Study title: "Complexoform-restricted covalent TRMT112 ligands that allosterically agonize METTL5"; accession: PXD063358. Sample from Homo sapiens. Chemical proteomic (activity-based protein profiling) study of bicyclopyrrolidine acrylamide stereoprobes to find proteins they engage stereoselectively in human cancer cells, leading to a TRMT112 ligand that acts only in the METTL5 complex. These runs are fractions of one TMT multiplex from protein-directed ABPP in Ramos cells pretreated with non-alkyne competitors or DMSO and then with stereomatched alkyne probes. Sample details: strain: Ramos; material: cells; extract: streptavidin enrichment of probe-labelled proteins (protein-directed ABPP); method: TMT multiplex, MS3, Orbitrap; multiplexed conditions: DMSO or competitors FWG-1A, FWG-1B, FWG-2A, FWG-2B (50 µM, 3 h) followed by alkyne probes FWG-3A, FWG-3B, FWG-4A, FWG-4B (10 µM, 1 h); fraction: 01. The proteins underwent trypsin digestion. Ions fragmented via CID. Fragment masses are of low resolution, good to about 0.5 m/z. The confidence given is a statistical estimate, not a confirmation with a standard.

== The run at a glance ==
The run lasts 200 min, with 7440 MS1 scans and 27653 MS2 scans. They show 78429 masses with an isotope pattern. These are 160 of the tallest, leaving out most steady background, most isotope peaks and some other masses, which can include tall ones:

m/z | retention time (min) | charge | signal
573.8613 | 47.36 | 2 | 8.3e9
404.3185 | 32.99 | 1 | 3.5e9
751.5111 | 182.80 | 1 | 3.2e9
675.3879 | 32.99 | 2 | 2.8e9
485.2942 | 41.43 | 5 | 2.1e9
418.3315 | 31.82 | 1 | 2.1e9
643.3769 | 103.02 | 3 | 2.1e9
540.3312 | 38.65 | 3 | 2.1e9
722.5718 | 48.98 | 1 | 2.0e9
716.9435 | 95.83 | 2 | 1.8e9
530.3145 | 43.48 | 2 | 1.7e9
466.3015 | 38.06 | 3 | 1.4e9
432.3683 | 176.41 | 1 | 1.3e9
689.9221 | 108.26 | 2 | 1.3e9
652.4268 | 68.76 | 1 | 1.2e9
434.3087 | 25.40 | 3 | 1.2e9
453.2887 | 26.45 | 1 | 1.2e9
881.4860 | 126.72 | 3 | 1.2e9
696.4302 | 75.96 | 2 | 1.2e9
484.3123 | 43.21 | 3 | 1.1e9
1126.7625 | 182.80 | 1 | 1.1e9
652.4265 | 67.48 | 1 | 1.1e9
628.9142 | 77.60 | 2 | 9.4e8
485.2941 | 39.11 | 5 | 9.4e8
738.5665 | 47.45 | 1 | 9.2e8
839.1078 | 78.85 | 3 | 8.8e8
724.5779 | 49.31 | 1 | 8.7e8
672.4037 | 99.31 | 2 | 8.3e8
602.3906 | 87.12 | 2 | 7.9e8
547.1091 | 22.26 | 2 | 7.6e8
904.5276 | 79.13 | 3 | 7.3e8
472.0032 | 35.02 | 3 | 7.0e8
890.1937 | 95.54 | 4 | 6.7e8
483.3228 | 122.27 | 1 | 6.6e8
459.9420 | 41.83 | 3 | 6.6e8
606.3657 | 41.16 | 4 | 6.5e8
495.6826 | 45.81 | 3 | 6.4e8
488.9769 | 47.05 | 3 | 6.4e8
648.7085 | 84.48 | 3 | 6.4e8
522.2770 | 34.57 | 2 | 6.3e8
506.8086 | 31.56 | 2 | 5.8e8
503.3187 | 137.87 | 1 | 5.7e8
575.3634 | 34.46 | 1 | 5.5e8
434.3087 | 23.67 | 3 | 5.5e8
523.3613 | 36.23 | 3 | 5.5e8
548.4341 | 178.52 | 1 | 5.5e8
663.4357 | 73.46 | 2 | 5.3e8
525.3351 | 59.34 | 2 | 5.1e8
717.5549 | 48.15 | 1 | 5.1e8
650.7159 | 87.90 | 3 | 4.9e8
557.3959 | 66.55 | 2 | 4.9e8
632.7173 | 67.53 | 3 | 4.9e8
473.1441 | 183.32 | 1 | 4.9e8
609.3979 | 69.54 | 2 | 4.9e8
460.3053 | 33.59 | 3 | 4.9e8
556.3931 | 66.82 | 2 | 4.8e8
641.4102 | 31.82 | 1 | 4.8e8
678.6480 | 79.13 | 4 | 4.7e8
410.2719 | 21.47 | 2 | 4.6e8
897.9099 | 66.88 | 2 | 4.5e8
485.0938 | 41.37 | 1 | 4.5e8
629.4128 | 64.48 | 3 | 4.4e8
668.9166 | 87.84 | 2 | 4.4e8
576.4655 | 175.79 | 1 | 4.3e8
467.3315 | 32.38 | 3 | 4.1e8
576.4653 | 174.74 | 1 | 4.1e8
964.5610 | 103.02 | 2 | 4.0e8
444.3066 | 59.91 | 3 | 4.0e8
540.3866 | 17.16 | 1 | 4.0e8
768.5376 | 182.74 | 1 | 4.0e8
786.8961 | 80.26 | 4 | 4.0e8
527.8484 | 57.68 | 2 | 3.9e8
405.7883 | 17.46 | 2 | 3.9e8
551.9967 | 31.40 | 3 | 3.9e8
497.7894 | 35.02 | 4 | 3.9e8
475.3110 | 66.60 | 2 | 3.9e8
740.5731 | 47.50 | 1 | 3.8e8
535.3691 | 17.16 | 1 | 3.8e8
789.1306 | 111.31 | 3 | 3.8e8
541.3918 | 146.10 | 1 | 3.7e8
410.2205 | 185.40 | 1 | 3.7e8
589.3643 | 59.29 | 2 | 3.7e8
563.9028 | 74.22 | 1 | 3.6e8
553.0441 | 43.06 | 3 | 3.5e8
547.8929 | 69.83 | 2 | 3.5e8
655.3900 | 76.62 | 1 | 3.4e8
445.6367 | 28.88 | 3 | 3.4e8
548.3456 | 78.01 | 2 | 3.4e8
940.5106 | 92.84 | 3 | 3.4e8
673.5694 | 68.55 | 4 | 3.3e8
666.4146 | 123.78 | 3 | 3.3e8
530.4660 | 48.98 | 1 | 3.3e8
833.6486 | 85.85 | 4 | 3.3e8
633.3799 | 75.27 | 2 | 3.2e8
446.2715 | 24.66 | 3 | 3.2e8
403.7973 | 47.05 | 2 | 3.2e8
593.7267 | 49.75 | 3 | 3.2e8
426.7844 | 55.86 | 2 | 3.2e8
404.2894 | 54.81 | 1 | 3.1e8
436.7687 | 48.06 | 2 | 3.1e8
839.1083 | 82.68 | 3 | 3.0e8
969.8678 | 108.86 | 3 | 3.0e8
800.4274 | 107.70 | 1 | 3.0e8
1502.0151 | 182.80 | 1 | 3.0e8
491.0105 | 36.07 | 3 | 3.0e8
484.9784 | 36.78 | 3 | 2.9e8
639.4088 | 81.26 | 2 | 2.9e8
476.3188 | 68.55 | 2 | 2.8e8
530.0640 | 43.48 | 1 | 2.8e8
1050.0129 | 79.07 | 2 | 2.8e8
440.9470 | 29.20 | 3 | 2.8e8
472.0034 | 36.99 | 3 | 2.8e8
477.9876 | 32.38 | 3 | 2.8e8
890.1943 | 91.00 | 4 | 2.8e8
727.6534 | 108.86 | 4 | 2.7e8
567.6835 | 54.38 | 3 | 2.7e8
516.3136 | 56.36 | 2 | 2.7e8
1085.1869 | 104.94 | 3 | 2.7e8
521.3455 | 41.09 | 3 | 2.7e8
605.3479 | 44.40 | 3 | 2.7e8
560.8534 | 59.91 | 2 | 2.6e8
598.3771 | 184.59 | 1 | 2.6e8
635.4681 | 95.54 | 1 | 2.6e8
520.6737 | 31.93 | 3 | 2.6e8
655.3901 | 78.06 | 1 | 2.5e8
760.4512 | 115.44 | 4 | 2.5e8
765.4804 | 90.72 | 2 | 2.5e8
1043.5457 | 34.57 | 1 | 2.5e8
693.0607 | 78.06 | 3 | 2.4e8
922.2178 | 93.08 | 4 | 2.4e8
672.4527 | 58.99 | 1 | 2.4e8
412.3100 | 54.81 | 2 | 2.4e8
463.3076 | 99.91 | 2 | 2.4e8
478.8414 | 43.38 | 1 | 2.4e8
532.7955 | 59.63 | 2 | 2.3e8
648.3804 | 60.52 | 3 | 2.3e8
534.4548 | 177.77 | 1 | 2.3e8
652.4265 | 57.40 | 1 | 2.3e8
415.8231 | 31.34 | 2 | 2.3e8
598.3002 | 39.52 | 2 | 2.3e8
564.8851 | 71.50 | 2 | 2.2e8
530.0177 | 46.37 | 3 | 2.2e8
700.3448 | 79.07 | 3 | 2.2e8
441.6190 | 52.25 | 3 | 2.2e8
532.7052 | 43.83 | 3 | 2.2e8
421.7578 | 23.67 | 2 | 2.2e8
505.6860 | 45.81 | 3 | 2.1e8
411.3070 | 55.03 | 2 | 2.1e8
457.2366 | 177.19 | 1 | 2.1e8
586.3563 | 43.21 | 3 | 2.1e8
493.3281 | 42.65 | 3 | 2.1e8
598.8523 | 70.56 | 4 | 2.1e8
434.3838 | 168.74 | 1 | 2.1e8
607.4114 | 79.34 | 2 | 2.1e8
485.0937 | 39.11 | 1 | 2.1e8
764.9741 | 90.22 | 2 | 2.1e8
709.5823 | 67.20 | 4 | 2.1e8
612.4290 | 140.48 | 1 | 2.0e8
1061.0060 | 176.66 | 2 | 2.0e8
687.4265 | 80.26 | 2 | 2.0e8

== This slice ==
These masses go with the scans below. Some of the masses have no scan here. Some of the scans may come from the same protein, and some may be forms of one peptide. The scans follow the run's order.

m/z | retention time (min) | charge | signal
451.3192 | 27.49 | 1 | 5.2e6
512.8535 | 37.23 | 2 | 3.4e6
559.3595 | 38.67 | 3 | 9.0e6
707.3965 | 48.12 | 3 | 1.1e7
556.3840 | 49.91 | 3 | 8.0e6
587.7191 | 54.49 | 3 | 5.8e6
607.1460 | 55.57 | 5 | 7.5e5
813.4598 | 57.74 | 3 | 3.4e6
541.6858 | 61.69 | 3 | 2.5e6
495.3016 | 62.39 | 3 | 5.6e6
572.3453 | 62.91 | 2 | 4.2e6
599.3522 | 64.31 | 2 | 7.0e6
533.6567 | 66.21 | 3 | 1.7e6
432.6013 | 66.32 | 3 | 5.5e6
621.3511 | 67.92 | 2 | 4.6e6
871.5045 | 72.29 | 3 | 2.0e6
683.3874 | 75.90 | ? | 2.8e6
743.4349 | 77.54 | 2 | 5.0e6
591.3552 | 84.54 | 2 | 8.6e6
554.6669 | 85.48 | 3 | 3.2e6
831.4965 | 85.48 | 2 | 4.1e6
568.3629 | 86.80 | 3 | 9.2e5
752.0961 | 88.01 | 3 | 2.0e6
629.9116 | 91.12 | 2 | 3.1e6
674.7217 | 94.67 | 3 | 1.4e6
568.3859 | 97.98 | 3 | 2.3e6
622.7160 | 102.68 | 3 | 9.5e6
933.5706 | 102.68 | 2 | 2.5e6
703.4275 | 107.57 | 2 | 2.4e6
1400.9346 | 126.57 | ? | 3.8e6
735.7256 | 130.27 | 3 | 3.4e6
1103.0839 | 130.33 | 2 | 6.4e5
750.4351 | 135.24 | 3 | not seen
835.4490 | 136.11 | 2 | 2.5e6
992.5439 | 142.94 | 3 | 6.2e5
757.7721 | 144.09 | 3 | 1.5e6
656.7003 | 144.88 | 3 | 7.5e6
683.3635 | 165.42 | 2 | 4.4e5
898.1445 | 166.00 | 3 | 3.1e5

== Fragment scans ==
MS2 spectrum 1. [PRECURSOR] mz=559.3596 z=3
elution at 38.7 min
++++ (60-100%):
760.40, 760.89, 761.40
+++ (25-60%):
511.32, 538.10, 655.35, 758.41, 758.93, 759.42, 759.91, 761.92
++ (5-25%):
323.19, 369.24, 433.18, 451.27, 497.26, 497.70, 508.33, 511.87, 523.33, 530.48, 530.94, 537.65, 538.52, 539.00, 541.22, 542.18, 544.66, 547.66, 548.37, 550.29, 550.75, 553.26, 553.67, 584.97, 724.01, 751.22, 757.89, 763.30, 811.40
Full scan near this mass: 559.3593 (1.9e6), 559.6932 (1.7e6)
Peak labels: 451.27 [y1], 508.33 [y2], 655.35 [y3], 811.40 [y5], 511.32 [b4++], 584.97 [b5++], 369.24 [b1++ or y4-NH3++], 433.18 [b2++ or y1-H2O], 553.67 [precursor-H2O+++]
First choice: [+304.2071]-K[+304.2071]QGVFGK[+304.2071] 90%
Protein: Echinoderm microtubule-associated protein-like 3 (EML3, Q32P44)

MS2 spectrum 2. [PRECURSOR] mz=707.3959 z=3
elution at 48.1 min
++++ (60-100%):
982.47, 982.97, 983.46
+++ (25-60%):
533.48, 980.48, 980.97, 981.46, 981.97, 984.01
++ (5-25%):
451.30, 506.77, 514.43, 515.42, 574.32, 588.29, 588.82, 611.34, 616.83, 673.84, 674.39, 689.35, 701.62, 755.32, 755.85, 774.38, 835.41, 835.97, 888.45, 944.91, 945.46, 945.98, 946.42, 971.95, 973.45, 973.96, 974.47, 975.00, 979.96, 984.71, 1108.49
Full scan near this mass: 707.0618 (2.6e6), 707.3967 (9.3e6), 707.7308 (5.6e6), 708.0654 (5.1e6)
Peak labels: 451.30 [y1], 611.34 [y2], 774.38 [y3], 888.45 [y4], 945.46 [y5], 1108.49 [y6], 506.77 [b3++], 588.29 [b4++], 616.83 [b5++], 673.84 [b6++], 755.32 [b7++], 835.41 [b8++], 701.62 [precursor-H2O+++]
First choice: [+304.2071]-K[+304.2071]FQYGNYC[+57.0215]K[+304.2071] 99%
Protein: 7SK snRNA methylphosphate capping enzyme (MEPCE, Q7L2J0)

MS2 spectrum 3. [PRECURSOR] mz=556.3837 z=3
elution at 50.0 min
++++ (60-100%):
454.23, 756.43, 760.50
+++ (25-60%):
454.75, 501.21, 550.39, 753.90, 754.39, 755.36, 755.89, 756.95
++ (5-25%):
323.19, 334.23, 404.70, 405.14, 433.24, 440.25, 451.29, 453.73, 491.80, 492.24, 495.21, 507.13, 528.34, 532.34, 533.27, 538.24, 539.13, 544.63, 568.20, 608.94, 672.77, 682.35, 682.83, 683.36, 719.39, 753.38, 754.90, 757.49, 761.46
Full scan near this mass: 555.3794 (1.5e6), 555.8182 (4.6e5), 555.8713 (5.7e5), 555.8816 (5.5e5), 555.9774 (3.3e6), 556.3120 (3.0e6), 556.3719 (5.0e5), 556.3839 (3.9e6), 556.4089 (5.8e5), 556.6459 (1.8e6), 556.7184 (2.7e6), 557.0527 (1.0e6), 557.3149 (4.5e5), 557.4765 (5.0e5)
Peak labels: 451.29 [y1], 550.39 [y2], 760.50 [y4], 454.23 [b3++], 608.94 [b6++], 433.24 [y1-H2O], 532.34 [y2-H2O], 533.27 [y2-H2O isotope], 761.46 [y4 isotope]
First choice: [+304.2071]-AK[+304.2071]VPIVK[+304.2071] 95%
Protein: Terminal uridylyltransferase 7 (TUT7, Q5VYS8) (or a close relative)

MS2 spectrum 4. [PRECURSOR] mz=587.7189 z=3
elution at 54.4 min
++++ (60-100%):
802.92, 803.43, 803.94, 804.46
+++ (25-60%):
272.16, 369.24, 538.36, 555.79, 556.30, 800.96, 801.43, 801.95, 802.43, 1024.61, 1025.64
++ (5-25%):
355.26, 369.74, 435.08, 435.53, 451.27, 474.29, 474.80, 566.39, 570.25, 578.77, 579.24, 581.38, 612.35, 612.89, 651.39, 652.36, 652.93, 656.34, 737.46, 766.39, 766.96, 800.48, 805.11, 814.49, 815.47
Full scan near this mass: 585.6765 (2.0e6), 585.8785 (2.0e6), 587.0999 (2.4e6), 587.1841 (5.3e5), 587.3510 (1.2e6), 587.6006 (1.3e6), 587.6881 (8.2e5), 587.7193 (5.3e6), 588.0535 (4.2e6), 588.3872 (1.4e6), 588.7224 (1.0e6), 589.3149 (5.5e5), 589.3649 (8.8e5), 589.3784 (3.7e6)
Peak labels: 451.27 [y1], 538.36 [y2], 651.39 [y3], 814.49 [y4], 1024.61 [y6], 737.46 [b1], 369.24 [b1++], 474.29 [b3++], 556.30 [b4++], 612.35 [b5++], 656.34 [b6++]
First choice: [+304.2071]-K[+304.2071]PIYLSK[+304.2071] 98%
Protein: Serine/threonine-protein kinase ATR (ATR, Q13535)

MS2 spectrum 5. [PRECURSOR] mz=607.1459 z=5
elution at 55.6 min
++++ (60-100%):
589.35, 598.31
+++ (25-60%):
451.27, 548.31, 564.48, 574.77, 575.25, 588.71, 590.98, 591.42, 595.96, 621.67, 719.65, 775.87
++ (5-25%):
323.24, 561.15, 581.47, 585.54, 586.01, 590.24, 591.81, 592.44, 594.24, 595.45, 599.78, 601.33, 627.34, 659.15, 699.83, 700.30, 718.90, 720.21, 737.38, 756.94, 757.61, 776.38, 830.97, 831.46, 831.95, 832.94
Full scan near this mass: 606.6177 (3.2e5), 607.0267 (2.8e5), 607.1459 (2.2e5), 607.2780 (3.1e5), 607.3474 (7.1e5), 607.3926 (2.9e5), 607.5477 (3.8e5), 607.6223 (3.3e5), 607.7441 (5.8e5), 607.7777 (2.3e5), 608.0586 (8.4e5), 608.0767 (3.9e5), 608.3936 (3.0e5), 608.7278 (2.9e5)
Peak labels: none
First choice: not identified

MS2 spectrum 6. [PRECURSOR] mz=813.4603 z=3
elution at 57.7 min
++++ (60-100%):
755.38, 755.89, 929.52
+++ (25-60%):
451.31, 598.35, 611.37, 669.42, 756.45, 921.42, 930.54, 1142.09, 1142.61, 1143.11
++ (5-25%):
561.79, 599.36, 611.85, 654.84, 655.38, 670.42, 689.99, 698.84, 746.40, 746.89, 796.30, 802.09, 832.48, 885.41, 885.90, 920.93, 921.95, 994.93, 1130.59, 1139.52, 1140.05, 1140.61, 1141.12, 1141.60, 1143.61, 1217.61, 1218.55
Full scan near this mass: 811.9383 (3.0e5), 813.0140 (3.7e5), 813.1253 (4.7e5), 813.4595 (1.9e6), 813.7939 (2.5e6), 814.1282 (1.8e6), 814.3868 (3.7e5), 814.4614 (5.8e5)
Peak labels: 451.31 [y1], 598.35 [y2], 669.42 [y3], 832.48 [y4], 929.52 [y5], 1130.59 [y7], 1217.61 [y8], 561.79 [b5++], 611.37 [b6++], 654.84 [b7++], 698.84 [b8++], 755.89 [b9++], 885.90 [b11++], 921.42 [b12++], 994.93 [b13++], 746.40 [b9-H2O++], 599.36 [y2 isotope], 670.42 [y3 isotope], 930.54 [y5 isotope], 1218.55 [y8 isotope]
First choice: [+304.2071]-K[+304.2071]GPC[+57.0215]AVSSNPYAFK[+304.2071] 99%
Protein: Terminal uridylyltransferase 7 (TUT7, Q5VYS8)

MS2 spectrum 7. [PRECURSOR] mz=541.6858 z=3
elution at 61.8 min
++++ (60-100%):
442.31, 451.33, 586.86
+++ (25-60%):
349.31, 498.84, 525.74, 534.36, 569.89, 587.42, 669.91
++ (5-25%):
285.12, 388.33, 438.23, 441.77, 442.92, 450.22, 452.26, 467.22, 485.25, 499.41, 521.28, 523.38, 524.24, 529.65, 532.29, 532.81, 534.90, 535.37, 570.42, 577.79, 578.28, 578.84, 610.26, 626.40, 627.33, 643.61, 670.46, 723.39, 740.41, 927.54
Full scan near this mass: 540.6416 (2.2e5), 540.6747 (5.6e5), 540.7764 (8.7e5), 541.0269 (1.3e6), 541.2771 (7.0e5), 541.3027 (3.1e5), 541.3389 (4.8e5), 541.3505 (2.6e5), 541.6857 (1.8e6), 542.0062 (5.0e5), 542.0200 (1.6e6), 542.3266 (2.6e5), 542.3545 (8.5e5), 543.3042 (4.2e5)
Peak labels: 451.33 [y1], 442.31 [y2++], 498.84 [y3++], 534.36 [y4++], 569.89 [y5++], 626.40 [y6++], 669.91 [y7++], 285.12 [b3], 485.25 [b5], 740.41 [b8], 586.86 [b9++], 467.22 [b5-H2O], 452.26 [y1 isotope]
First choice: NGLSLAALK[+304.2071]K[+304.2071] 99%
Protein: Histone H1.5 (H1-5, P16401)

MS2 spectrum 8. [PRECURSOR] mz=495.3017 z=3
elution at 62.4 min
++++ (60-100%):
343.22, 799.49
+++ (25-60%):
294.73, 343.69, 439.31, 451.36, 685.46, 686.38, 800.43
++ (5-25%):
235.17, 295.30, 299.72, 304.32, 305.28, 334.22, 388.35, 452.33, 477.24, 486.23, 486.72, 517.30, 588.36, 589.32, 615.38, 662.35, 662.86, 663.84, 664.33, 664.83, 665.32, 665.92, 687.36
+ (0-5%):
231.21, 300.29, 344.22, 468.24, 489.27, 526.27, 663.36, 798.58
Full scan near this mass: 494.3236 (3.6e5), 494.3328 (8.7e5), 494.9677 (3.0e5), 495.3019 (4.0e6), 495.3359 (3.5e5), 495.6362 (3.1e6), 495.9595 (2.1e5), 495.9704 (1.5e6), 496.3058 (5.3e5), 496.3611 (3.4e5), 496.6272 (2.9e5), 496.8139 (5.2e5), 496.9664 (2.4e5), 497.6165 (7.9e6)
Peak labels: 451.36 [y1], 588.36 [y2], 294.73 [y2++], 685.46 [y3], 343.22 [y3++], 798.58 [y4], 468.24 [b1], 615.38 [b2], 686.38 [b3], 799.49 [b4], 517.30 [b6++], 452.33 [y1 isotope], 589.32 [y2 isotope], 687.36 [b3 isotope], 800.43 [b4 isotope]
First choice: [+304.2071]-YFALPHK[+304.2071] 99%
Protein: Terminal uridylyltransferase 7 (TUT7, Q5VYS8)

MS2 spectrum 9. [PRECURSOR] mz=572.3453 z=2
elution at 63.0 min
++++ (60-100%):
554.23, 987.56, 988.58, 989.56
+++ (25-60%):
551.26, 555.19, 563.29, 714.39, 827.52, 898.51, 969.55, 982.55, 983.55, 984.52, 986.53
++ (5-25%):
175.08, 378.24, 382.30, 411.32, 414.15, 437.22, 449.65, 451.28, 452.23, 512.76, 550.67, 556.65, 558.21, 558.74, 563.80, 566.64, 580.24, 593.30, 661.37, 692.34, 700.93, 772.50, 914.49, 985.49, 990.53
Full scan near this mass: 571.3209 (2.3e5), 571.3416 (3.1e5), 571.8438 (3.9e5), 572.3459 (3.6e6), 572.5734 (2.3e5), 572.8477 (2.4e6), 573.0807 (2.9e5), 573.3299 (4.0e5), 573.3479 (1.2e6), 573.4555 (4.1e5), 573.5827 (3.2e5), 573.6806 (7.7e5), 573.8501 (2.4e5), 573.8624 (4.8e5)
Peak labels: 175.08 [y1], 593.30 [y5], 692.34 [y6], 452.23 [b1], 551.26 [b2], 714.39 [b3], 827.52 [b4], 898.51 [b5], 969.55 [b6], 563.29 [precursor-H2O++]
First choice: [+304.2071]-FVYIAAR 99%
Protein: Kelch-like protein 11 (KLHL11, Q9NVR0)

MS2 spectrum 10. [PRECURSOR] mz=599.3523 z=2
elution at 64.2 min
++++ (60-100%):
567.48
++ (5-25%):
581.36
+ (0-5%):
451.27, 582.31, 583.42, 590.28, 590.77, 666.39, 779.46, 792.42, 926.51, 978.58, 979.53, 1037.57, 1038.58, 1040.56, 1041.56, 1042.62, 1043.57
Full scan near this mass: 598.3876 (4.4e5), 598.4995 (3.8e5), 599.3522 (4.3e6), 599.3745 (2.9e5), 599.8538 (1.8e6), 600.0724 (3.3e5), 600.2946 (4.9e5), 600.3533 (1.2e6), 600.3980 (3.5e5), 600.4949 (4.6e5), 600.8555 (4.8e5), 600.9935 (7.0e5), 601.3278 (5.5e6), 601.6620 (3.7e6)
Peak labels: 590.28 [precursor-H2O++]
First choice: [+304.2071]-TFLLM[+15.9949]PR 90%
Protein: Equilibrative nucleobase transporter 1 (SLC43A3, Q8NBI5)

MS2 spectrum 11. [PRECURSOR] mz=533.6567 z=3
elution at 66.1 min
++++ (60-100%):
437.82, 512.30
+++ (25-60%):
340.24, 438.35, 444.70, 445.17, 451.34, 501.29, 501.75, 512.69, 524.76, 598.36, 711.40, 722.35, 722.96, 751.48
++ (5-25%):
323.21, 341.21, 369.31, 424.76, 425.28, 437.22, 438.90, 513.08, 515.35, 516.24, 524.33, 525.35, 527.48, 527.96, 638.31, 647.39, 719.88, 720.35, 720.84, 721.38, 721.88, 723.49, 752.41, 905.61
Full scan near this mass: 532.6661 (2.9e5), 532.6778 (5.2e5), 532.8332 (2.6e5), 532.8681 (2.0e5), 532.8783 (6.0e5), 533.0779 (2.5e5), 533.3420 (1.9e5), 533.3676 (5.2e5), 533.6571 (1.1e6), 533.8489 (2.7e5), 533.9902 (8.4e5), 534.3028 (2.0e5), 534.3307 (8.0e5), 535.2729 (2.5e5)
Peak labels: 451.34 [y1], 598.36 [y2], 711.40 [y3], 424.76 [y4++], 638.31 [b3], 751.48 [b4], 444.70 [b5++], 501.29 [b6++], 527.96 [precursor-H2O+++], 752.41 [b4 isotope]
First choice: [+304.2071]-SVFLHLM[+15.9949]K[+304.2071] 98%
Protein: TELO2-interacting protein 1 homolog (TTI1, O43156)

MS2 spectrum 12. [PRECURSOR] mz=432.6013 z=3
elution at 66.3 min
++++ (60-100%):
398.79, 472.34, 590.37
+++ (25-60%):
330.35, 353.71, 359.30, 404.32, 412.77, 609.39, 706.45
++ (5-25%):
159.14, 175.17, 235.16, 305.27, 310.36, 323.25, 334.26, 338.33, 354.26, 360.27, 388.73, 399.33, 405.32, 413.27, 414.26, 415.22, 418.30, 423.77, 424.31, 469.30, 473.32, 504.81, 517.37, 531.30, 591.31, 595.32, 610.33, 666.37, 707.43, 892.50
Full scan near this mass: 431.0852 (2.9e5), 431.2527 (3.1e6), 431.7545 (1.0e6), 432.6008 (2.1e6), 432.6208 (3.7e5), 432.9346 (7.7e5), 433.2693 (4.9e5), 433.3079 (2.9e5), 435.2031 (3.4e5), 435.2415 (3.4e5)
Peak labels: 175.17 [y1], 359.30 [y3], 472.34 [y4], 609.39 [y5], 305.27 [y5++], 706.45 [y6], 353.71 [y6++], 892.50 [y7], 404.32 [b1], 590.37 [b2], 412.77 [b4++], 469.30 [b5++], 504.81 [b6++], 159.14 [Imm-W], 360.27 [y3 isotope], 405.32 [b1 isotope], 473.32 [y4 isotope], 591.31 [b2 isotope], 610.33 [y5 isotope], 707.43 [y6 isotope]
First choice: [+304.2071]-VWPHLALR 99%
Protein: FAD-dependent oxidoreductase domain-containing protein 1 (FOXRED1, Q96CU9)

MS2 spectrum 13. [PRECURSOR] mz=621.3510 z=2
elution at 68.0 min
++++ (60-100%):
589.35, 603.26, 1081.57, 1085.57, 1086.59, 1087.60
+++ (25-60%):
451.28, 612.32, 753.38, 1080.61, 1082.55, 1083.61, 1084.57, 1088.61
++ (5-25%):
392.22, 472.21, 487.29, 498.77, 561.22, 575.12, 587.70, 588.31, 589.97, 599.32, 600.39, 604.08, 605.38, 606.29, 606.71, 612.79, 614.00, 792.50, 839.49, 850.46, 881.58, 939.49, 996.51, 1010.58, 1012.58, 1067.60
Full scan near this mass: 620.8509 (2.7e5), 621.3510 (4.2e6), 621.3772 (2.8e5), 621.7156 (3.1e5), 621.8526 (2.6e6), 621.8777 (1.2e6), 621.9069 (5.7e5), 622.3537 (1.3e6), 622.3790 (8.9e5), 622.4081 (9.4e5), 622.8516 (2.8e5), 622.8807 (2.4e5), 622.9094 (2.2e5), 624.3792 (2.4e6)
Peak labels: 850.46 [y7], 392.22 [b1], 606.29 [b3], 753.38 [b4], 939.49 [b5], 996.51 [b6], 1067.60 [b7], 472.21 [y4-NH3], 588.31 [b3-H2O], 612.32 [precursor-H2O++]
First choice: [+304.2071]-STLFWGAR 90%
Protein: Gasdermin-A (GSDMA, Q96QA5)

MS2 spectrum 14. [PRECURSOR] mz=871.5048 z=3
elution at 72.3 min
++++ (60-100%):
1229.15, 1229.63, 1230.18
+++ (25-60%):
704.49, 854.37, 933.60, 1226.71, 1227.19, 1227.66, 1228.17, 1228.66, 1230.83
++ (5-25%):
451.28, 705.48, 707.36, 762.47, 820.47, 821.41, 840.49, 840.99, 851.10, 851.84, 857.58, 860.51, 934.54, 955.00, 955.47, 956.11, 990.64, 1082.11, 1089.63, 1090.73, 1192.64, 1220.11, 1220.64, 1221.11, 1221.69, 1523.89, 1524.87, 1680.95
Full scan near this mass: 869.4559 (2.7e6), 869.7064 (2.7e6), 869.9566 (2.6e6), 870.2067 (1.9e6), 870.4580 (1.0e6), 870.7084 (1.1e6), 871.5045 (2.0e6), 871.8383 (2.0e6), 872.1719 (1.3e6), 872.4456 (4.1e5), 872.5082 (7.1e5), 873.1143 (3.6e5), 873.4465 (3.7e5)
Peak labels: 451.28 [y1], 704.49 [y4], 860.51 [y5], 1523.89 [y11], 762.47 [y11++], 840.49 [y13++], 707.36 [b4], 820.47 [b5], 933.60 [b6], 990.64 [b7], 1089.63 [b8], 955.47 [b15++], 705.48 [y4 isotope], 821.41 [b5 isotope], 934.54 [b6 isotope], 1524.87 [y11 isotope]
First choice: [+304.2071]-NNSSLIGVGYTQTLRPGVK[+304.2071] 90%
Protein: Non-selective voltage-gated ion channel VDAC2 (VDAC2, P45880)

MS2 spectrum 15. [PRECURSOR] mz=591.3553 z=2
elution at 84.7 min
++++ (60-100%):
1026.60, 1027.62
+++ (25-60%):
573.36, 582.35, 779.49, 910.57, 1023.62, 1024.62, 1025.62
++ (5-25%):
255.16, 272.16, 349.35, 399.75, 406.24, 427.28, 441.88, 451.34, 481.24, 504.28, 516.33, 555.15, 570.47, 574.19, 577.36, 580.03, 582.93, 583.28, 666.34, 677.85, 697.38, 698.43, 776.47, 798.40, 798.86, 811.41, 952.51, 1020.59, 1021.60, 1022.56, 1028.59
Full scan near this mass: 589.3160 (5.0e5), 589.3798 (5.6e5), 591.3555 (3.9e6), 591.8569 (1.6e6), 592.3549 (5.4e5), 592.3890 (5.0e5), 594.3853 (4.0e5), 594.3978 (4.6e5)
Peak labels: 272.16 [y2], 516.33 [y4], 776.47 [y6], 406.24 [b1], 666.34 [b3], 779.49 [b4], 910.57 [b5], 255.16 [y2-NH3], 582.35 [precursor-H2O++]
First choice: [+304.2071]-TFLLMPR 90%
Protein: Equilibrative nucleobase transporter 1 (SLC43A3, Q8NBI5)

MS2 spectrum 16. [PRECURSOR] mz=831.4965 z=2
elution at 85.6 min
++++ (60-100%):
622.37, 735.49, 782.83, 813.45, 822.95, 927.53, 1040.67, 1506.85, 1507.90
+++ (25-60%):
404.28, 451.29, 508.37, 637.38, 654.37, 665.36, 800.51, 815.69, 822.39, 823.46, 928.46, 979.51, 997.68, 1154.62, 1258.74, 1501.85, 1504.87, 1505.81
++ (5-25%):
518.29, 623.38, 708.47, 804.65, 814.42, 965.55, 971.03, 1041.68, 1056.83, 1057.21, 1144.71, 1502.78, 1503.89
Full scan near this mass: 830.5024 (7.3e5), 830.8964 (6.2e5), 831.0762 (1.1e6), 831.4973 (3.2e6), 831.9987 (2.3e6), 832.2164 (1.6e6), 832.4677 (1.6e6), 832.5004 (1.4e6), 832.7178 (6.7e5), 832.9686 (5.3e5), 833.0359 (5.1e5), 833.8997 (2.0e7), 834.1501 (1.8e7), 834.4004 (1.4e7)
Peak labels: 451.29 [y1], 508.37 [y2], 622.37 [y3], 735.49 [y4], 997.68 [y6], 1144.71 [y7], 1258.74 [y8], 404.28 [b1], 518.29 [b2], 665.36 [b3], 927.53 [b5], 1040.67 [b6], 1154.62 [b7], 637.38 [a3], 822.39 [precursor-H2O++], 623.38 [y3 isotope], 928.46 [b5 isotope], 1041.68 [b6 isotope]
First choice: [+304.2071]-VNFYVINGK[+304.2071] 99%
Protein: Nuclear factor of activated T-cells, cytoplasmic 2 (NFATC2, Q13469)

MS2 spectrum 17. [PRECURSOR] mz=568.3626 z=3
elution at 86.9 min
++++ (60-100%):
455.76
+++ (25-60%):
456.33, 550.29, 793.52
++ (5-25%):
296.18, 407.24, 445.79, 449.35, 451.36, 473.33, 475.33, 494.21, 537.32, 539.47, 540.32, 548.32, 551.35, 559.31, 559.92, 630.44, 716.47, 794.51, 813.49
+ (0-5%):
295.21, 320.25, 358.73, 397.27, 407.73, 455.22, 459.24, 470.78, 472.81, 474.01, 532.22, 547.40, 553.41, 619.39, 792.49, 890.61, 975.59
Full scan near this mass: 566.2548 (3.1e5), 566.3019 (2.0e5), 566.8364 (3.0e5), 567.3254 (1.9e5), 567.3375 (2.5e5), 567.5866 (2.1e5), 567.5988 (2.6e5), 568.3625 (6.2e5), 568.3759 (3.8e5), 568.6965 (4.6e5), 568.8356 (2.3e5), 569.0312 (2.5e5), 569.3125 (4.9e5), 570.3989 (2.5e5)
Peak labels: 451.36 [y1], 619.39 [y3], 716.47 [y4], 358.73 [y4++], 813.49 [y5], 407.24 [y5++], 455.76 [y6++], 537.32 [y7++], 630.44 [b3], 793.52 [b4], 890.61 [b5], 445.79 [b5++], 794.51 [b4 isotope]
First choice: [+304.2071]-LIVYPPPPAK[+304.2071] 99%
Protein: Sentrin-specific protease 6 (SENP6, Q9GZR1)

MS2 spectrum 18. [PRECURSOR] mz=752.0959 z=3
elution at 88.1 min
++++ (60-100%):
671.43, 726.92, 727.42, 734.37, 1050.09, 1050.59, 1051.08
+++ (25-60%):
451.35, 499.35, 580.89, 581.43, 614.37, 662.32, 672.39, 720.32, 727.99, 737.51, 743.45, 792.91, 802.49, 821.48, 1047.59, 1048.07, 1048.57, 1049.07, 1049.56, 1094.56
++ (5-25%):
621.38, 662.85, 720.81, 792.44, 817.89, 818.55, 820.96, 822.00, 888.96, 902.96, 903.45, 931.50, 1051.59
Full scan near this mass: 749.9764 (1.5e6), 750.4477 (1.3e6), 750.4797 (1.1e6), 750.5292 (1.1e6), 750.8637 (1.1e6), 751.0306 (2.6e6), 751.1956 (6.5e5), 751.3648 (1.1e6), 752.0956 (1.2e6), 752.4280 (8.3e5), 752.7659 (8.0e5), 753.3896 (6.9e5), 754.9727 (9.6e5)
Peak labels: 451.35 [y1], 614.37 [y2], 671.43 [y3], 802.49 [y4], 931.50 [y5], 1094.56 [y6], 737.51 [b1], 499.35 [b3++], 580.89 [b4++], 662.32 [b5++], 727.42 [b6++], 792.91 [b7++], 820.96 [b8++], 902.96 [b9++], 672.39 [y3 isotope]
First choice: [+304.2071]-K[+304.2071]FLYYEMGYK[+304.2071] 99%
Protein: Glycerol-3-phosphate dehydrogenase, mitochondrial (GPD2, P43304)

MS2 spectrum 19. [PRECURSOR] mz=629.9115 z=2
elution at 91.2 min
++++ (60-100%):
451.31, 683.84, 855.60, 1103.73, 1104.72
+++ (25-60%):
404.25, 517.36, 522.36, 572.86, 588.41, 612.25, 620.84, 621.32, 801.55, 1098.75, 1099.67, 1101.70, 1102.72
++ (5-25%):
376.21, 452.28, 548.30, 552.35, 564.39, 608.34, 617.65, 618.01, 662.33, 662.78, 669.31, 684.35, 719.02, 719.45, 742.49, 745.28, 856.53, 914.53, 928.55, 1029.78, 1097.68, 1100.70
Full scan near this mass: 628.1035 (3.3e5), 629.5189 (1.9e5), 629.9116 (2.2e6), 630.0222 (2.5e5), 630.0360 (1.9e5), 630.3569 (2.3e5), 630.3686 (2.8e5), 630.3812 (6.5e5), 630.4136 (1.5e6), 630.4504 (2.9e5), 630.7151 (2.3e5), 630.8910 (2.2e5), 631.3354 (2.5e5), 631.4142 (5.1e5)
Peak labels: 742.49 [y7], 855.60 [y8], 404.25 [b1], 517.36 [b2], 588.41 [b3], 801.55 [b5], 914.53 [b6], 376.21 [a1], 620.84 [precursor-H2O++], 856.53 [y8 isotope]
First choice: [+304.2071]-VLAVNILGR 98%
Protein: AP-1 complex subunit gamma-like 2 (AP1G2, O75843)

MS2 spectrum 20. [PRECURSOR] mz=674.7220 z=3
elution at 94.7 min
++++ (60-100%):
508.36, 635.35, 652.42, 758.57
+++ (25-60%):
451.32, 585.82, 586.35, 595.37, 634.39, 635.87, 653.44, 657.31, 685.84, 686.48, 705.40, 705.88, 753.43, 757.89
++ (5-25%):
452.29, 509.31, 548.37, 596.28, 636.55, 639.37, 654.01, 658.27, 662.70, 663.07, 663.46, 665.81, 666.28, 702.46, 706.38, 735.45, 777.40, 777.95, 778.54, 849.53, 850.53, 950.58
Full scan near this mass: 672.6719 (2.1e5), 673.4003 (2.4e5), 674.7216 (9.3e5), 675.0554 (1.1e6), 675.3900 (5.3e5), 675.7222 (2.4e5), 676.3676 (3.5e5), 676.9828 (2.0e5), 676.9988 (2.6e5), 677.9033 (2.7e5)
Peak labels: 451.32 [y1], 508.36 [y2], 595.37 [y3], 652.42 [y4], 753.43 [y5], 702.46 [b4], 849.53 [b5], 950.58 [b6], 585.82 [b8++], 635.35 [b9++], 685.84 [b10++], 757.89 [b12++], 735.45 [y5-H2O], 548.37 [b7-H2O++], 705.40 [b11-H2O++], 777.40 [b13-H2O++], 452.29 [y1 isotope], 509.31 [y2 isotope], 596.28 [y3 isotope], 653.44 [y4 isotope]
First choice: [+304.2071]-NGLLFTYGVTGSGK[+304.2071] 99%
Protein: Kinesin-like protein KIF23 (KIF23, Q02241)

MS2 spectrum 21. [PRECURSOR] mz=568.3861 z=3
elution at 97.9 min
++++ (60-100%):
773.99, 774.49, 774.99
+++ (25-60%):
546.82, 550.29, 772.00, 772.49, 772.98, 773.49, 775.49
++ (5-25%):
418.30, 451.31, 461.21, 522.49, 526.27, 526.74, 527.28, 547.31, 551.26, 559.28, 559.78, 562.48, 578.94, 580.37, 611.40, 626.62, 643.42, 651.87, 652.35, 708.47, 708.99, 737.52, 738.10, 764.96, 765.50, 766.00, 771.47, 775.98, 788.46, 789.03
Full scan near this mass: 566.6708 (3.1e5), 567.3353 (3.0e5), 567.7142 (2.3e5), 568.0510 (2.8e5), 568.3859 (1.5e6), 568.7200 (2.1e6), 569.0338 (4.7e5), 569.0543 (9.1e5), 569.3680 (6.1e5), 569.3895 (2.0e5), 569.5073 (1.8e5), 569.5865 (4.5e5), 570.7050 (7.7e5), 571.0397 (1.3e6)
Peak labels: 611.40 [y5], 522.49 [y6++], 578.94 [y7++], 418.30 [b1], 547.31 [b2], 546.82 [b4++], 651.87 [b6++], 708.47 [b7++], 764.96 [b8++], 562.48 [precursor-H2O+++]
First choice: [+304.2071]-LELK[+304.2071]PLLLR 90%
Protein: Fanconi anemia group E protein (FANCE, Q9HB96)

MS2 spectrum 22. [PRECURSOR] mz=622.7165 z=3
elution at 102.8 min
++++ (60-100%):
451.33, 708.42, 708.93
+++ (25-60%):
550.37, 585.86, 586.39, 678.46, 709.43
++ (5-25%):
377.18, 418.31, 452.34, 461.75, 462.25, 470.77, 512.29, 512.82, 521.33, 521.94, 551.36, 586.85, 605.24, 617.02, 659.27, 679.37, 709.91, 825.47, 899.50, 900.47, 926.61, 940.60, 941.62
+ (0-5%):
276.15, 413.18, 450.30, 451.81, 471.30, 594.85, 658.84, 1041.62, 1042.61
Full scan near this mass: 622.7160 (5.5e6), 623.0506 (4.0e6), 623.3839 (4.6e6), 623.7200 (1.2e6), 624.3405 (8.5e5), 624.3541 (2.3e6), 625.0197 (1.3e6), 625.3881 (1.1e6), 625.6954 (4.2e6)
Peak labels: 451.33 [y1], 550.37 [y2], 678.46 [y3], 825.47 [y4], 413.18 [y4++], 926.61 [y5], 418.31 [b1], 940.60 [b7], 470.77 [b7++], 1041.62 [b8], 521.33 [b8++], 594.85 [b9++], 659.27 [b10++], 461.75 [b7-H2O++], 512.29 [b8-H2O++], 585.86 [b9-H2O++], 708.42 [b11++ or b5-H2O], 551.36 [y2 isotope], 679.37 [y3 isotope], 941.62 [b7 isotope]
First choice: [+304.2071]-LPGGPTLTFQVK[+304.2071] 99%
Protein: Suppressor of SWI4 1 homolog (PPAN, Q9NQ55)

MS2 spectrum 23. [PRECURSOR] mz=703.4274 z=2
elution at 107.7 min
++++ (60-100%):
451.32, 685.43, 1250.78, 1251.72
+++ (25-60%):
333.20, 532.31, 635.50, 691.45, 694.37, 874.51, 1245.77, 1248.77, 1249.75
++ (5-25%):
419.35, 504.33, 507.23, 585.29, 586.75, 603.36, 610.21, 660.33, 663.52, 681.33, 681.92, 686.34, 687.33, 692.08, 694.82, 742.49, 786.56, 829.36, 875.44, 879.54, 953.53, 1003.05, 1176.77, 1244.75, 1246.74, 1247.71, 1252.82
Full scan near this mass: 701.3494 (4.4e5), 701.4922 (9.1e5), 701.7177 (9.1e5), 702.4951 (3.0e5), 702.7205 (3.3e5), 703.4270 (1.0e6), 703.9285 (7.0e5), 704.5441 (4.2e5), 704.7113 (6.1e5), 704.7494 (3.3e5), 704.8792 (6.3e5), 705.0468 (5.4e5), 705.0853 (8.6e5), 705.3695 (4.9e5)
Peak labels: 874.51 [y7], 419.35 [b2], 532.31 [b3], 742.49 [b5], 953.53 [b7-H2O], 504.33 [a3], 694.37 [precursor-H2O++], 875.44 [y7 isotope]
First choice: [+304.2071]-GGLPITQLFR 90%
Protein: AP-1 complex subunit gamma-like 2 (AP1G2, O75843)

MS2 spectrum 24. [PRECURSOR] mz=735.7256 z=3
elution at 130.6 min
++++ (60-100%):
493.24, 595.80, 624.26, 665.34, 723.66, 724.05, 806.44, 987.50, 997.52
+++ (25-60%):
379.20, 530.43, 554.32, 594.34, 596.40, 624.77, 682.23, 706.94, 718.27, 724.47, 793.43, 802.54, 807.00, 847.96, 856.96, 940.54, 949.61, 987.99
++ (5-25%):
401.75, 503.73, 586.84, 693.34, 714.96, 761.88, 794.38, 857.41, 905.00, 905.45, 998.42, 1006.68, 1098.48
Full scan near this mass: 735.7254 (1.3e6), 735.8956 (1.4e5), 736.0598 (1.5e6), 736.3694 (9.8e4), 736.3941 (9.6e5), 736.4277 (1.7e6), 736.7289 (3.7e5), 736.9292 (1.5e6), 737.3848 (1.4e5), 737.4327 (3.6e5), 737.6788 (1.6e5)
Peak labels: 379.20 [y3], 493.24 [y4], 594.34 [y5], 665.34 [y6], 793.43 [y7], 940.54 [y8], 997.52 [y9], 1098.48 [y10], 401.75 [b5++], 949.61 [b6], 1006.68 [b7], 706.94 [b11++], 806.44 [b13++], 856.96 [b14++], 987.50 [b16++], 693.34 [y13-H2O++], 761.88 [b12-H2O++], 847.96 [b14-H2O++], 905.00 [b15-H2O++], 802.54 [b5 or y15++], 794.38 [y7 isotope], 998.42 [y9 isotope]
First choice: [+304.2071]-ALLEAFGTTGFQATNFGR 99%
Protein: Deoxyhypusine synthase (DHPS, P49366)

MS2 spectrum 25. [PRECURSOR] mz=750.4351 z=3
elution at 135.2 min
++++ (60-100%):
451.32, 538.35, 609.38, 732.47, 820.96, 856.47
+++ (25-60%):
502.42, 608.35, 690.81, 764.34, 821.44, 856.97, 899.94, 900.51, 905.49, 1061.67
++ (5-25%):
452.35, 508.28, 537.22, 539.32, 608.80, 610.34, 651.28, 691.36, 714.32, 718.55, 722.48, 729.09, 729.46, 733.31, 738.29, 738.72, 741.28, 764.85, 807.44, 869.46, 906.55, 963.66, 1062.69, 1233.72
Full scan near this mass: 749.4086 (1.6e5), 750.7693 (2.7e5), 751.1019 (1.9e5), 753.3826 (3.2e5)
Peak labels: 451.32 [y1], 538.35 [y2], 609.38 [y3], 722.48 [y4], 869.46 [y5], 905.49 [b5], 1061.67 [b7], 1233.72 [b9], 690.81 [b10++], 764.34 [b11++], 820.96 [b12++], 856.47 [b13++], 608.35 [b9-H2O++], 899.94 [b14++ or y14++], 452.35 [y1 isotope], 539.32 [y2 isotope], 610.34 [y3 isotope], 906.55 [b5 isotope], 1062.69 [b7 isotope]
First choice: [+304.2071]-M[+15.9949]LQLVGVTAM[+15.9949]FIASK[+304.2071] 99%
Protein: G2/mitotic-specific cyclin-B1 (CCNB1, P14635)

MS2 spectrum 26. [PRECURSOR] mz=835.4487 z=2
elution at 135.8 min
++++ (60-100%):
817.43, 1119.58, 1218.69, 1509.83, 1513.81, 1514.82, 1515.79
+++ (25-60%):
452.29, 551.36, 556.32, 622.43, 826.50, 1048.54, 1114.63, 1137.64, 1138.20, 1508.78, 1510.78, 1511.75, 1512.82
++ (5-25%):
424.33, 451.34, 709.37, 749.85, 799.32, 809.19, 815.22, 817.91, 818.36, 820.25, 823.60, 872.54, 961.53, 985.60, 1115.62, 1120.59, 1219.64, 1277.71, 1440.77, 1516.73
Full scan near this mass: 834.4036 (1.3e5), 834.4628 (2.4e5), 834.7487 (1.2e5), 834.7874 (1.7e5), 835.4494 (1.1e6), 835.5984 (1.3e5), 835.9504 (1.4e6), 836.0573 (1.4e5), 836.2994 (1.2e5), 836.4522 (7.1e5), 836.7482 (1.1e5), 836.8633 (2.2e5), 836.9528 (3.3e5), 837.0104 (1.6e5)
Peak labels: 556.32 [y4], 961.53 [y7], 1048.54 [y8], 1119.58 [y9], 1218.69 [y10], 452.29 [b1], 551.36 [b2], 622.43 [b3], 709.37 [b4], 872.54 [b5], 985.60 [b6], 1114.63 [b7], 1277.71 [b8], 424.33 [a1], 826.50 [precursor-H2O++], 1115.62 [b7 isotope], 1120.59 [y9 isotope], 1219.64 [y10 isotope]
First choice: [+304.2071]-FVASYLEYAFR 99%
Protein: Target of EGR1 protein 1 (TOE1, Q96GM8)

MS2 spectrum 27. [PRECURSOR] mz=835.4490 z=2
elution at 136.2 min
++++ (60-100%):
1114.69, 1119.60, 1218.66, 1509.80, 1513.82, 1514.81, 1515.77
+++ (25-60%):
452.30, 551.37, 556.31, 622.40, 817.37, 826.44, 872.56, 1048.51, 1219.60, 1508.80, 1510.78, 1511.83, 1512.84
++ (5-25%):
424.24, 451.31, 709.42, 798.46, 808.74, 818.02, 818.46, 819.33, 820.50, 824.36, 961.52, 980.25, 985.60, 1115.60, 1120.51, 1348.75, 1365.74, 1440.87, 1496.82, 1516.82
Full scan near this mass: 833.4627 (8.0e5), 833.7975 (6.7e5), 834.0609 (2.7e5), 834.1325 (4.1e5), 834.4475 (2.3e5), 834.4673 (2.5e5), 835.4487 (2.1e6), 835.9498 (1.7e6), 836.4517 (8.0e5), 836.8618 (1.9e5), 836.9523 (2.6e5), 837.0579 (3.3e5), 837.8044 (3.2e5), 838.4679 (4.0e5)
Same precursor as scan 26 and at about the same time. Recurring here: that scan's b5, b6, b7, y4, y7, y8, y9 and y10.
Peak labels: 556.31 [y4], 798.46 [y6], 961.52 [y7], 1048.51 [y8], 1119.60 [y9], 1218.66 [y10], 452.30 [b1], 551.37 [b2], 622.40 [b3], 709.42 [b4], 872.56 [b5], 985.60 [b6], 1114.69 [b7], 1348.75 [b9], 424.24 [a1], 826.44 [precursor-H2O++], 1115.60 [b7 isotope], 1120.51 [y9 isotope], 1219.60 [y10 isotope]
First choice: [+304.2071]-FVASYLEYAFR 99%
Protein: Target of EGR1 protein 1 (TOE1, Q96GM8)

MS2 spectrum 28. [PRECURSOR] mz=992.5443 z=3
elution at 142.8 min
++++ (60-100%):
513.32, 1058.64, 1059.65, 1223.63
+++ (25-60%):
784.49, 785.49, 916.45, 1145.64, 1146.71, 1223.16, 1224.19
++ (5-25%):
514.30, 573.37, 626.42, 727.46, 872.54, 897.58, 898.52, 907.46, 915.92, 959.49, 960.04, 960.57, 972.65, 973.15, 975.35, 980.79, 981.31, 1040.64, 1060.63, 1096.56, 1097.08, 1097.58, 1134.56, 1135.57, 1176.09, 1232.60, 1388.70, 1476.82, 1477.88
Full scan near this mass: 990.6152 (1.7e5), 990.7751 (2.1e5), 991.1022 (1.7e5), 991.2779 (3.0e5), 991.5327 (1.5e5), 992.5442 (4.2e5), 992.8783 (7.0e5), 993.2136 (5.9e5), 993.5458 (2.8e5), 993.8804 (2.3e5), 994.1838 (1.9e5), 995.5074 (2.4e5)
Peak labels: 513.32 [y5], 626.42 [y6], 727.46 [y7], 784.49 [y8], 897.58 [y9], 1097.58 [y11], 916.45 [y18++], 872.54 [b6], 1058.64 [b8], 1145.64 [b9], 573.37 [b9++], 1476.82 [b12], 1096.56 [b19++], 1176.09 [b21++], 1232.60 [b22++], 1223.63 [b22-H2O++], 959.49 [b7 or y19++], 514.30 [y5 isotope], 785.49 [y8 isotope], 1059.65 [b8 isotope], 1146.71 [b9 isotope], 1477.88 [b12 isotope]
First choice: [+304.2071]-GPLQTASVSPSM[+15.9949]PFSASLLGTLPIGAR 90%
Protein: Zinc finger CCCH domain-containing protein 7A (ZC3H7A, Q8IWR0)

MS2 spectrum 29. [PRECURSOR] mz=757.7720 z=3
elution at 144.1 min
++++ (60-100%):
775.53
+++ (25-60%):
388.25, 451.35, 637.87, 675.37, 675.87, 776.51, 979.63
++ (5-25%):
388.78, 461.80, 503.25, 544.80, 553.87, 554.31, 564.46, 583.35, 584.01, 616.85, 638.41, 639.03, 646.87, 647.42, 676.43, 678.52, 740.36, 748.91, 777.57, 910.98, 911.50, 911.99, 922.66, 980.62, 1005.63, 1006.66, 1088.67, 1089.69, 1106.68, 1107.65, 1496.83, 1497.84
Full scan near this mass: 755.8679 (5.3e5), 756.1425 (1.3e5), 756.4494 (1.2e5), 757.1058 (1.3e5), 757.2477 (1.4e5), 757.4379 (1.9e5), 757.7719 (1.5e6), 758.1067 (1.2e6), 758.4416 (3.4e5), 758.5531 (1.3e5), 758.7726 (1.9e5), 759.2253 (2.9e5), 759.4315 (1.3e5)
Peak labels: 451.35 [y1], 564.46 [y2], 678.52 [y3], 775.53 [y4], 388.25 [y4++], 922.66 [y5], 461.80 [y5++], 979.63 [y6], 583.35 [y7++], 1005.63 [b6], 1106.68 [b7], 553.87 [b7++], 646.87 [b8++], 675.87 [b9++], 1496.83 [b10], 748.91 [b10++], 911.50 [b13++], 1088.67 [b7-H2O], 544.80 [b7-H2O++], 637.87 [b8-H2O++], 776.51 [y4 isotope], 980.62 [y6 isotope], 1006.66 [b6 isotope], 1089.69 [b7-H2O isotope], 1107.65 [b7 isotope], 1497.84 [b10 isotope]
First choice: [+304.2071]-IVEPYVTWGFPNLK[+304.2071] 99%
Protein: Ribosomal protein uL30-like (RPL7L1, Q6DKI1)

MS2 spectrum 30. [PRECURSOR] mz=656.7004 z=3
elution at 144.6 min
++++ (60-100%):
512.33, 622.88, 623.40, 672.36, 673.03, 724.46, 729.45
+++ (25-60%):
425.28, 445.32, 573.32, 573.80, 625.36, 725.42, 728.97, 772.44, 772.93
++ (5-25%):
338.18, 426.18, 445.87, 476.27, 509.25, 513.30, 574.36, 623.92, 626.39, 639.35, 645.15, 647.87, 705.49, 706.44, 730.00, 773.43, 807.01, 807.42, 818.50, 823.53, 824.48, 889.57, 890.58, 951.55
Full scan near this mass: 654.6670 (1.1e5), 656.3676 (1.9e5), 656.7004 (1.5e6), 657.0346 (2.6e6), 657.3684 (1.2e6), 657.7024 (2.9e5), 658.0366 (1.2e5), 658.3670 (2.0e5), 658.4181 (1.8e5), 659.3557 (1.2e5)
Peak labels: 338.18 [y2], 425.28 [y3], 512.33 [y4], 625.36 [y5], 724.46 [y6], 823.53 [y7], 951.55 [y8], 476.27 [y8++], 705.49 [b3], 818.50 [b4], 889.57 [b5], 573.32 [b7++], 622.88 [b8++], 672.36 [b9++], 728.97 [b10++], 772.93 [b11++], 807.01 [b12-H2O++], 426.18 [y3 isotope], 513.30 [y4 isotope], 626.39 [y5 isotope], 725.42 [y6 isotope], 824.48 [y7 isotope], 890.58 [b5 isotope]
First choice: [+304.2071]-VWDLAQQVVLSSYR 99%
Protein: Methylosome protein WDR77 (WDR77, Q9BQA1)

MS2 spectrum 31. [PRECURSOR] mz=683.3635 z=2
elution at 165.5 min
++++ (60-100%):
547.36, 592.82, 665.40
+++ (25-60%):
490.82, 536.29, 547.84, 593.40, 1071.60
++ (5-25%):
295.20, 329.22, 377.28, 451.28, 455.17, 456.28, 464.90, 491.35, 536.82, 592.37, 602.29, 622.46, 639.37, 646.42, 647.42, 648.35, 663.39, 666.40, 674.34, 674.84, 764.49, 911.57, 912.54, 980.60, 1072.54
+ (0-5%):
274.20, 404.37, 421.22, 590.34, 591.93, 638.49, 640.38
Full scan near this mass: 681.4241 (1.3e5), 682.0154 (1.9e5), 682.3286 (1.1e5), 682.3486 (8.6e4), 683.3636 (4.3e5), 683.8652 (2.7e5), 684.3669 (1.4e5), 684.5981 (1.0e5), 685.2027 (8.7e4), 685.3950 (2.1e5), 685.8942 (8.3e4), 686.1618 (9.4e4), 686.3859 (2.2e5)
Peak labels: 295.20 [y2], 455.17 [y3], 602.29 [y4], 404.37 [b1], 665.40 [b3], 764.49 [b4], 911.57 [b5], 1071.60 [b6], 647.42 [b3-H2O], 674.34 [precursor-H2O++], 666.40 [b3 isotope], 912.54 [b5 isotope], 1072.54 [b6 isotope]
First choice: [+304.2071]-VFNVFC[+57.0215]LY 99%
Protein: Heterogeneous nuclear ribonucleoprotein L (HNRNPL, P14866)

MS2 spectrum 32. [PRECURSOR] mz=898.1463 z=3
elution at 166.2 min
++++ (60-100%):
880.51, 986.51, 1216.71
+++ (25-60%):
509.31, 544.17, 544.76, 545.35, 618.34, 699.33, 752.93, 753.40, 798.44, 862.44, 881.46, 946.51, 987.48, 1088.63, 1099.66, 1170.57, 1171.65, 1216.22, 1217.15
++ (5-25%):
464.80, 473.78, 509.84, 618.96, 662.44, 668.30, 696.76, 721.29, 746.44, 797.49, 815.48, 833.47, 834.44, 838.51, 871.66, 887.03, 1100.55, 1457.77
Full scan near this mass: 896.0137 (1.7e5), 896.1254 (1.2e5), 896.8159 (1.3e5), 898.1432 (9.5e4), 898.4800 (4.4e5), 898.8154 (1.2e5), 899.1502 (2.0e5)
Peak labels: 699.33 [y6], 798.44 [y7], 986.51 [y9], 1099.66 [y10], 1170.57 [y11], 1457.77 [y14], 838.51 [y16++], 746.44 [b4], 833.47 [b5], 946.51 [b6], 473.78 [b6++], 1088.63 [b8], 797.49 [b13++], 1216.22 [b21++], 815.48 [b5-H2O], 752.93 [b12-H2O++], 987.48 [y9 isotope], 1100.55 [y10 isotope], 1171.65 [y11 isotope]
First choice: [+304.2071]-DVLNSIAAFSSIAISTVNHADSR 99%
Protein: Dedicator of cytokinesis protein 10 (DOCK10, Q96BY6)

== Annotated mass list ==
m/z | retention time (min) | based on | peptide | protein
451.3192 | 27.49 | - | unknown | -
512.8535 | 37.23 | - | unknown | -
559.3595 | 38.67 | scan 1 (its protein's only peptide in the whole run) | [+304.2071]-K[+304.2071]QGVFGK[+304.2071] | EML3 (rests on one peptide)
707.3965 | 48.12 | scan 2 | [+304.2071]-K[+304.2071]FQYGNYC[+57.0215]K[+304.2071] | MEPCE
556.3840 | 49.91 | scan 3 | [+304.2071]-AK[+304.2071]VPIVK[+304.2071] | TUT7 (or a close relative)
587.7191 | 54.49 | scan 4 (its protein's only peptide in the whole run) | [+304.2071]-K[+304.2071]PIYLSK[+304.2071] | ATR (rests on one peptide)
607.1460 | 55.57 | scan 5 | unknown | -
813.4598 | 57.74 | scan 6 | [+304.2071]-K[+304.2071]GPC[+57.0215]AVSSNPYAFK[+304.2071] | TUT7
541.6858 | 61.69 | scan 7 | NGLSLAALK[+304.2071]K[+304.2071] | H1-5
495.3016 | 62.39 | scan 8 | [+304.2071]-YFALPHK[+304.2071] | TUT7
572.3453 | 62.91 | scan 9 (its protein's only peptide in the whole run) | [+304.2071]-FVYIAAR | KLHL11 (rests on one peptide)
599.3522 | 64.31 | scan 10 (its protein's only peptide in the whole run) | [+304.2071]-TFLLM[+15.9949]PR | SLC43A3 (rests on one peptide)
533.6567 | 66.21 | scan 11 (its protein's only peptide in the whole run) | [+304.2071]-SVFLHLM[+15.9949]K[+304.2071] | TTI1 (rests on one peptide)
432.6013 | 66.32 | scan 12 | [+304.2071]-VWPHLALR | FOXRED1
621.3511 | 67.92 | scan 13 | [+304.2071]-STLFWGAR | GSDMA
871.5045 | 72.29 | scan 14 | [+304.2071]-NNSSLIGVGYTQTLRPGVK[+304.2071] | VDAC2
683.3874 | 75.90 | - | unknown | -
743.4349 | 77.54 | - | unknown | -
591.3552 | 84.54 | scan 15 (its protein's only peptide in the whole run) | [+304.2071]-TFLLMPR | SLC43A3 (rests on one peptide)
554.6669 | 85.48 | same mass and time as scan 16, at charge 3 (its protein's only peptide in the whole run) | [+304.2071]-VNFYVINGK[+304.2071] | NFATC2 (rests on one peptide)
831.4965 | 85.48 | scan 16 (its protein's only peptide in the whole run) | [+304.2071]-VNFYVINGK[+304.2071] | NFATC2 (rests on one peptide)
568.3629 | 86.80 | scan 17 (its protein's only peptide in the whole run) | [+304.2071]-LIVYPPPPAK[+304.2071] | SENP6 (rests on one peptide)
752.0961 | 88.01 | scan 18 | [+304.2071]-K[+304.2071]FLYYEMGYK[+304.2071] | GPD2
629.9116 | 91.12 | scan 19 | [+304.2071]-VLAVNILGR | AP1G2
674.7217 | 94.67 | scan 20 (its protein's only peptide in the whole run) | [+304.2071]-NGLLFTYGVTGSGK[+304.2071] | KIF23 (rests on one peptide)
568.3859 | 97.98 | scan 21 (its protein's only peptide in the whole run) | [+304.2071]-LELK[+304.2071]PLLLR | FANCE (rests on one peptide)
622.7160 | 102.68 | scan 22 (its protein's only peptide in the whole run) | [+304.2071]-LPGGPTLTFQVK[+304.2071] | PPAN (rests on one peptide)
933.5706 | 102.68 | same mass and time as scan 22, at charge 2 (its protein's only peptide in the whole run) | [+304.2071]-LPGGPTLTFQVK[+304.2071] | PPAN (rests on one peptide)
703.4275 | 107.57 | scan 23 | [+304.2071]-GGLPITQLFR | AP1G2
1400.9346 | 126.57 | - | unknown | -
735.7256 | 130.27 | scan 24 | [+304.2071]-ALLEAFGTTGFQATNFGR | DHPS
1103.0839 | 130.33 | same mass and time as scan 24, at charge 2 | [+304.2071]-ALLEAFGTTGFQATNFGR | DHPS
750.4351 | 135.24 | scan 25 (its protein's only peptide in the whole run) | [+304.2071]-M[+15.9949]LQLVGVTAM[+15.9949]FIASK[+304.2071] | CCNB1 (rests on one peptide)
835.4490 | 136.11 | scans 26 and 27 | [+304.2071]-FVASYLEYAFR | TOE1
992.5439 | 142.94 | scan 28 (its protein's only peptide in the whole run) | [+304.2071]-GPLQTASVSPSM[+15.9949]PFSASLLGTLPIGAR | ZC3H7A (rests on one peptide)
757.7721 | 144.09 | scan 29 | [+304.2071]-IVEPYVTWGFPNLK[+304.2071] | RPL7L1
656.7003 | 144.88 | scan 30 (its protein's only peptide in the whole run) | [+304.2071]-VWDLAQQVVLSSYR | WDR77 (rests on one peptide)
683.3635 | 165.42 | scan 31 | [+304.2071]-VFNVFC[+57.0215]LY | HNRNPL
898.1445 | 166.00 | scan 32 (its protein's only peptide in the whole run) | [+304.2071]-DVLNSIAAFSSIAISTVNHADSR | DOCK10 (rests on one peptide)

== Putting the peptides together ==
- Scans 3, 6 and 8: 3 peptides of Terminal uridylyltransferase 7 (TUT7, Q5VYS8). These scans cover residues 67-80, 628-634 and 1102-1108 of its 1495 residues. 1 of the peptides could also come from a close relative.
- Scans 19 and 23: 2 peptides of AP-1 complex subunit gamma-like 2 (AP1G2, O75843). These scans cover residues 308-316 and 737-746 of its 785 residues.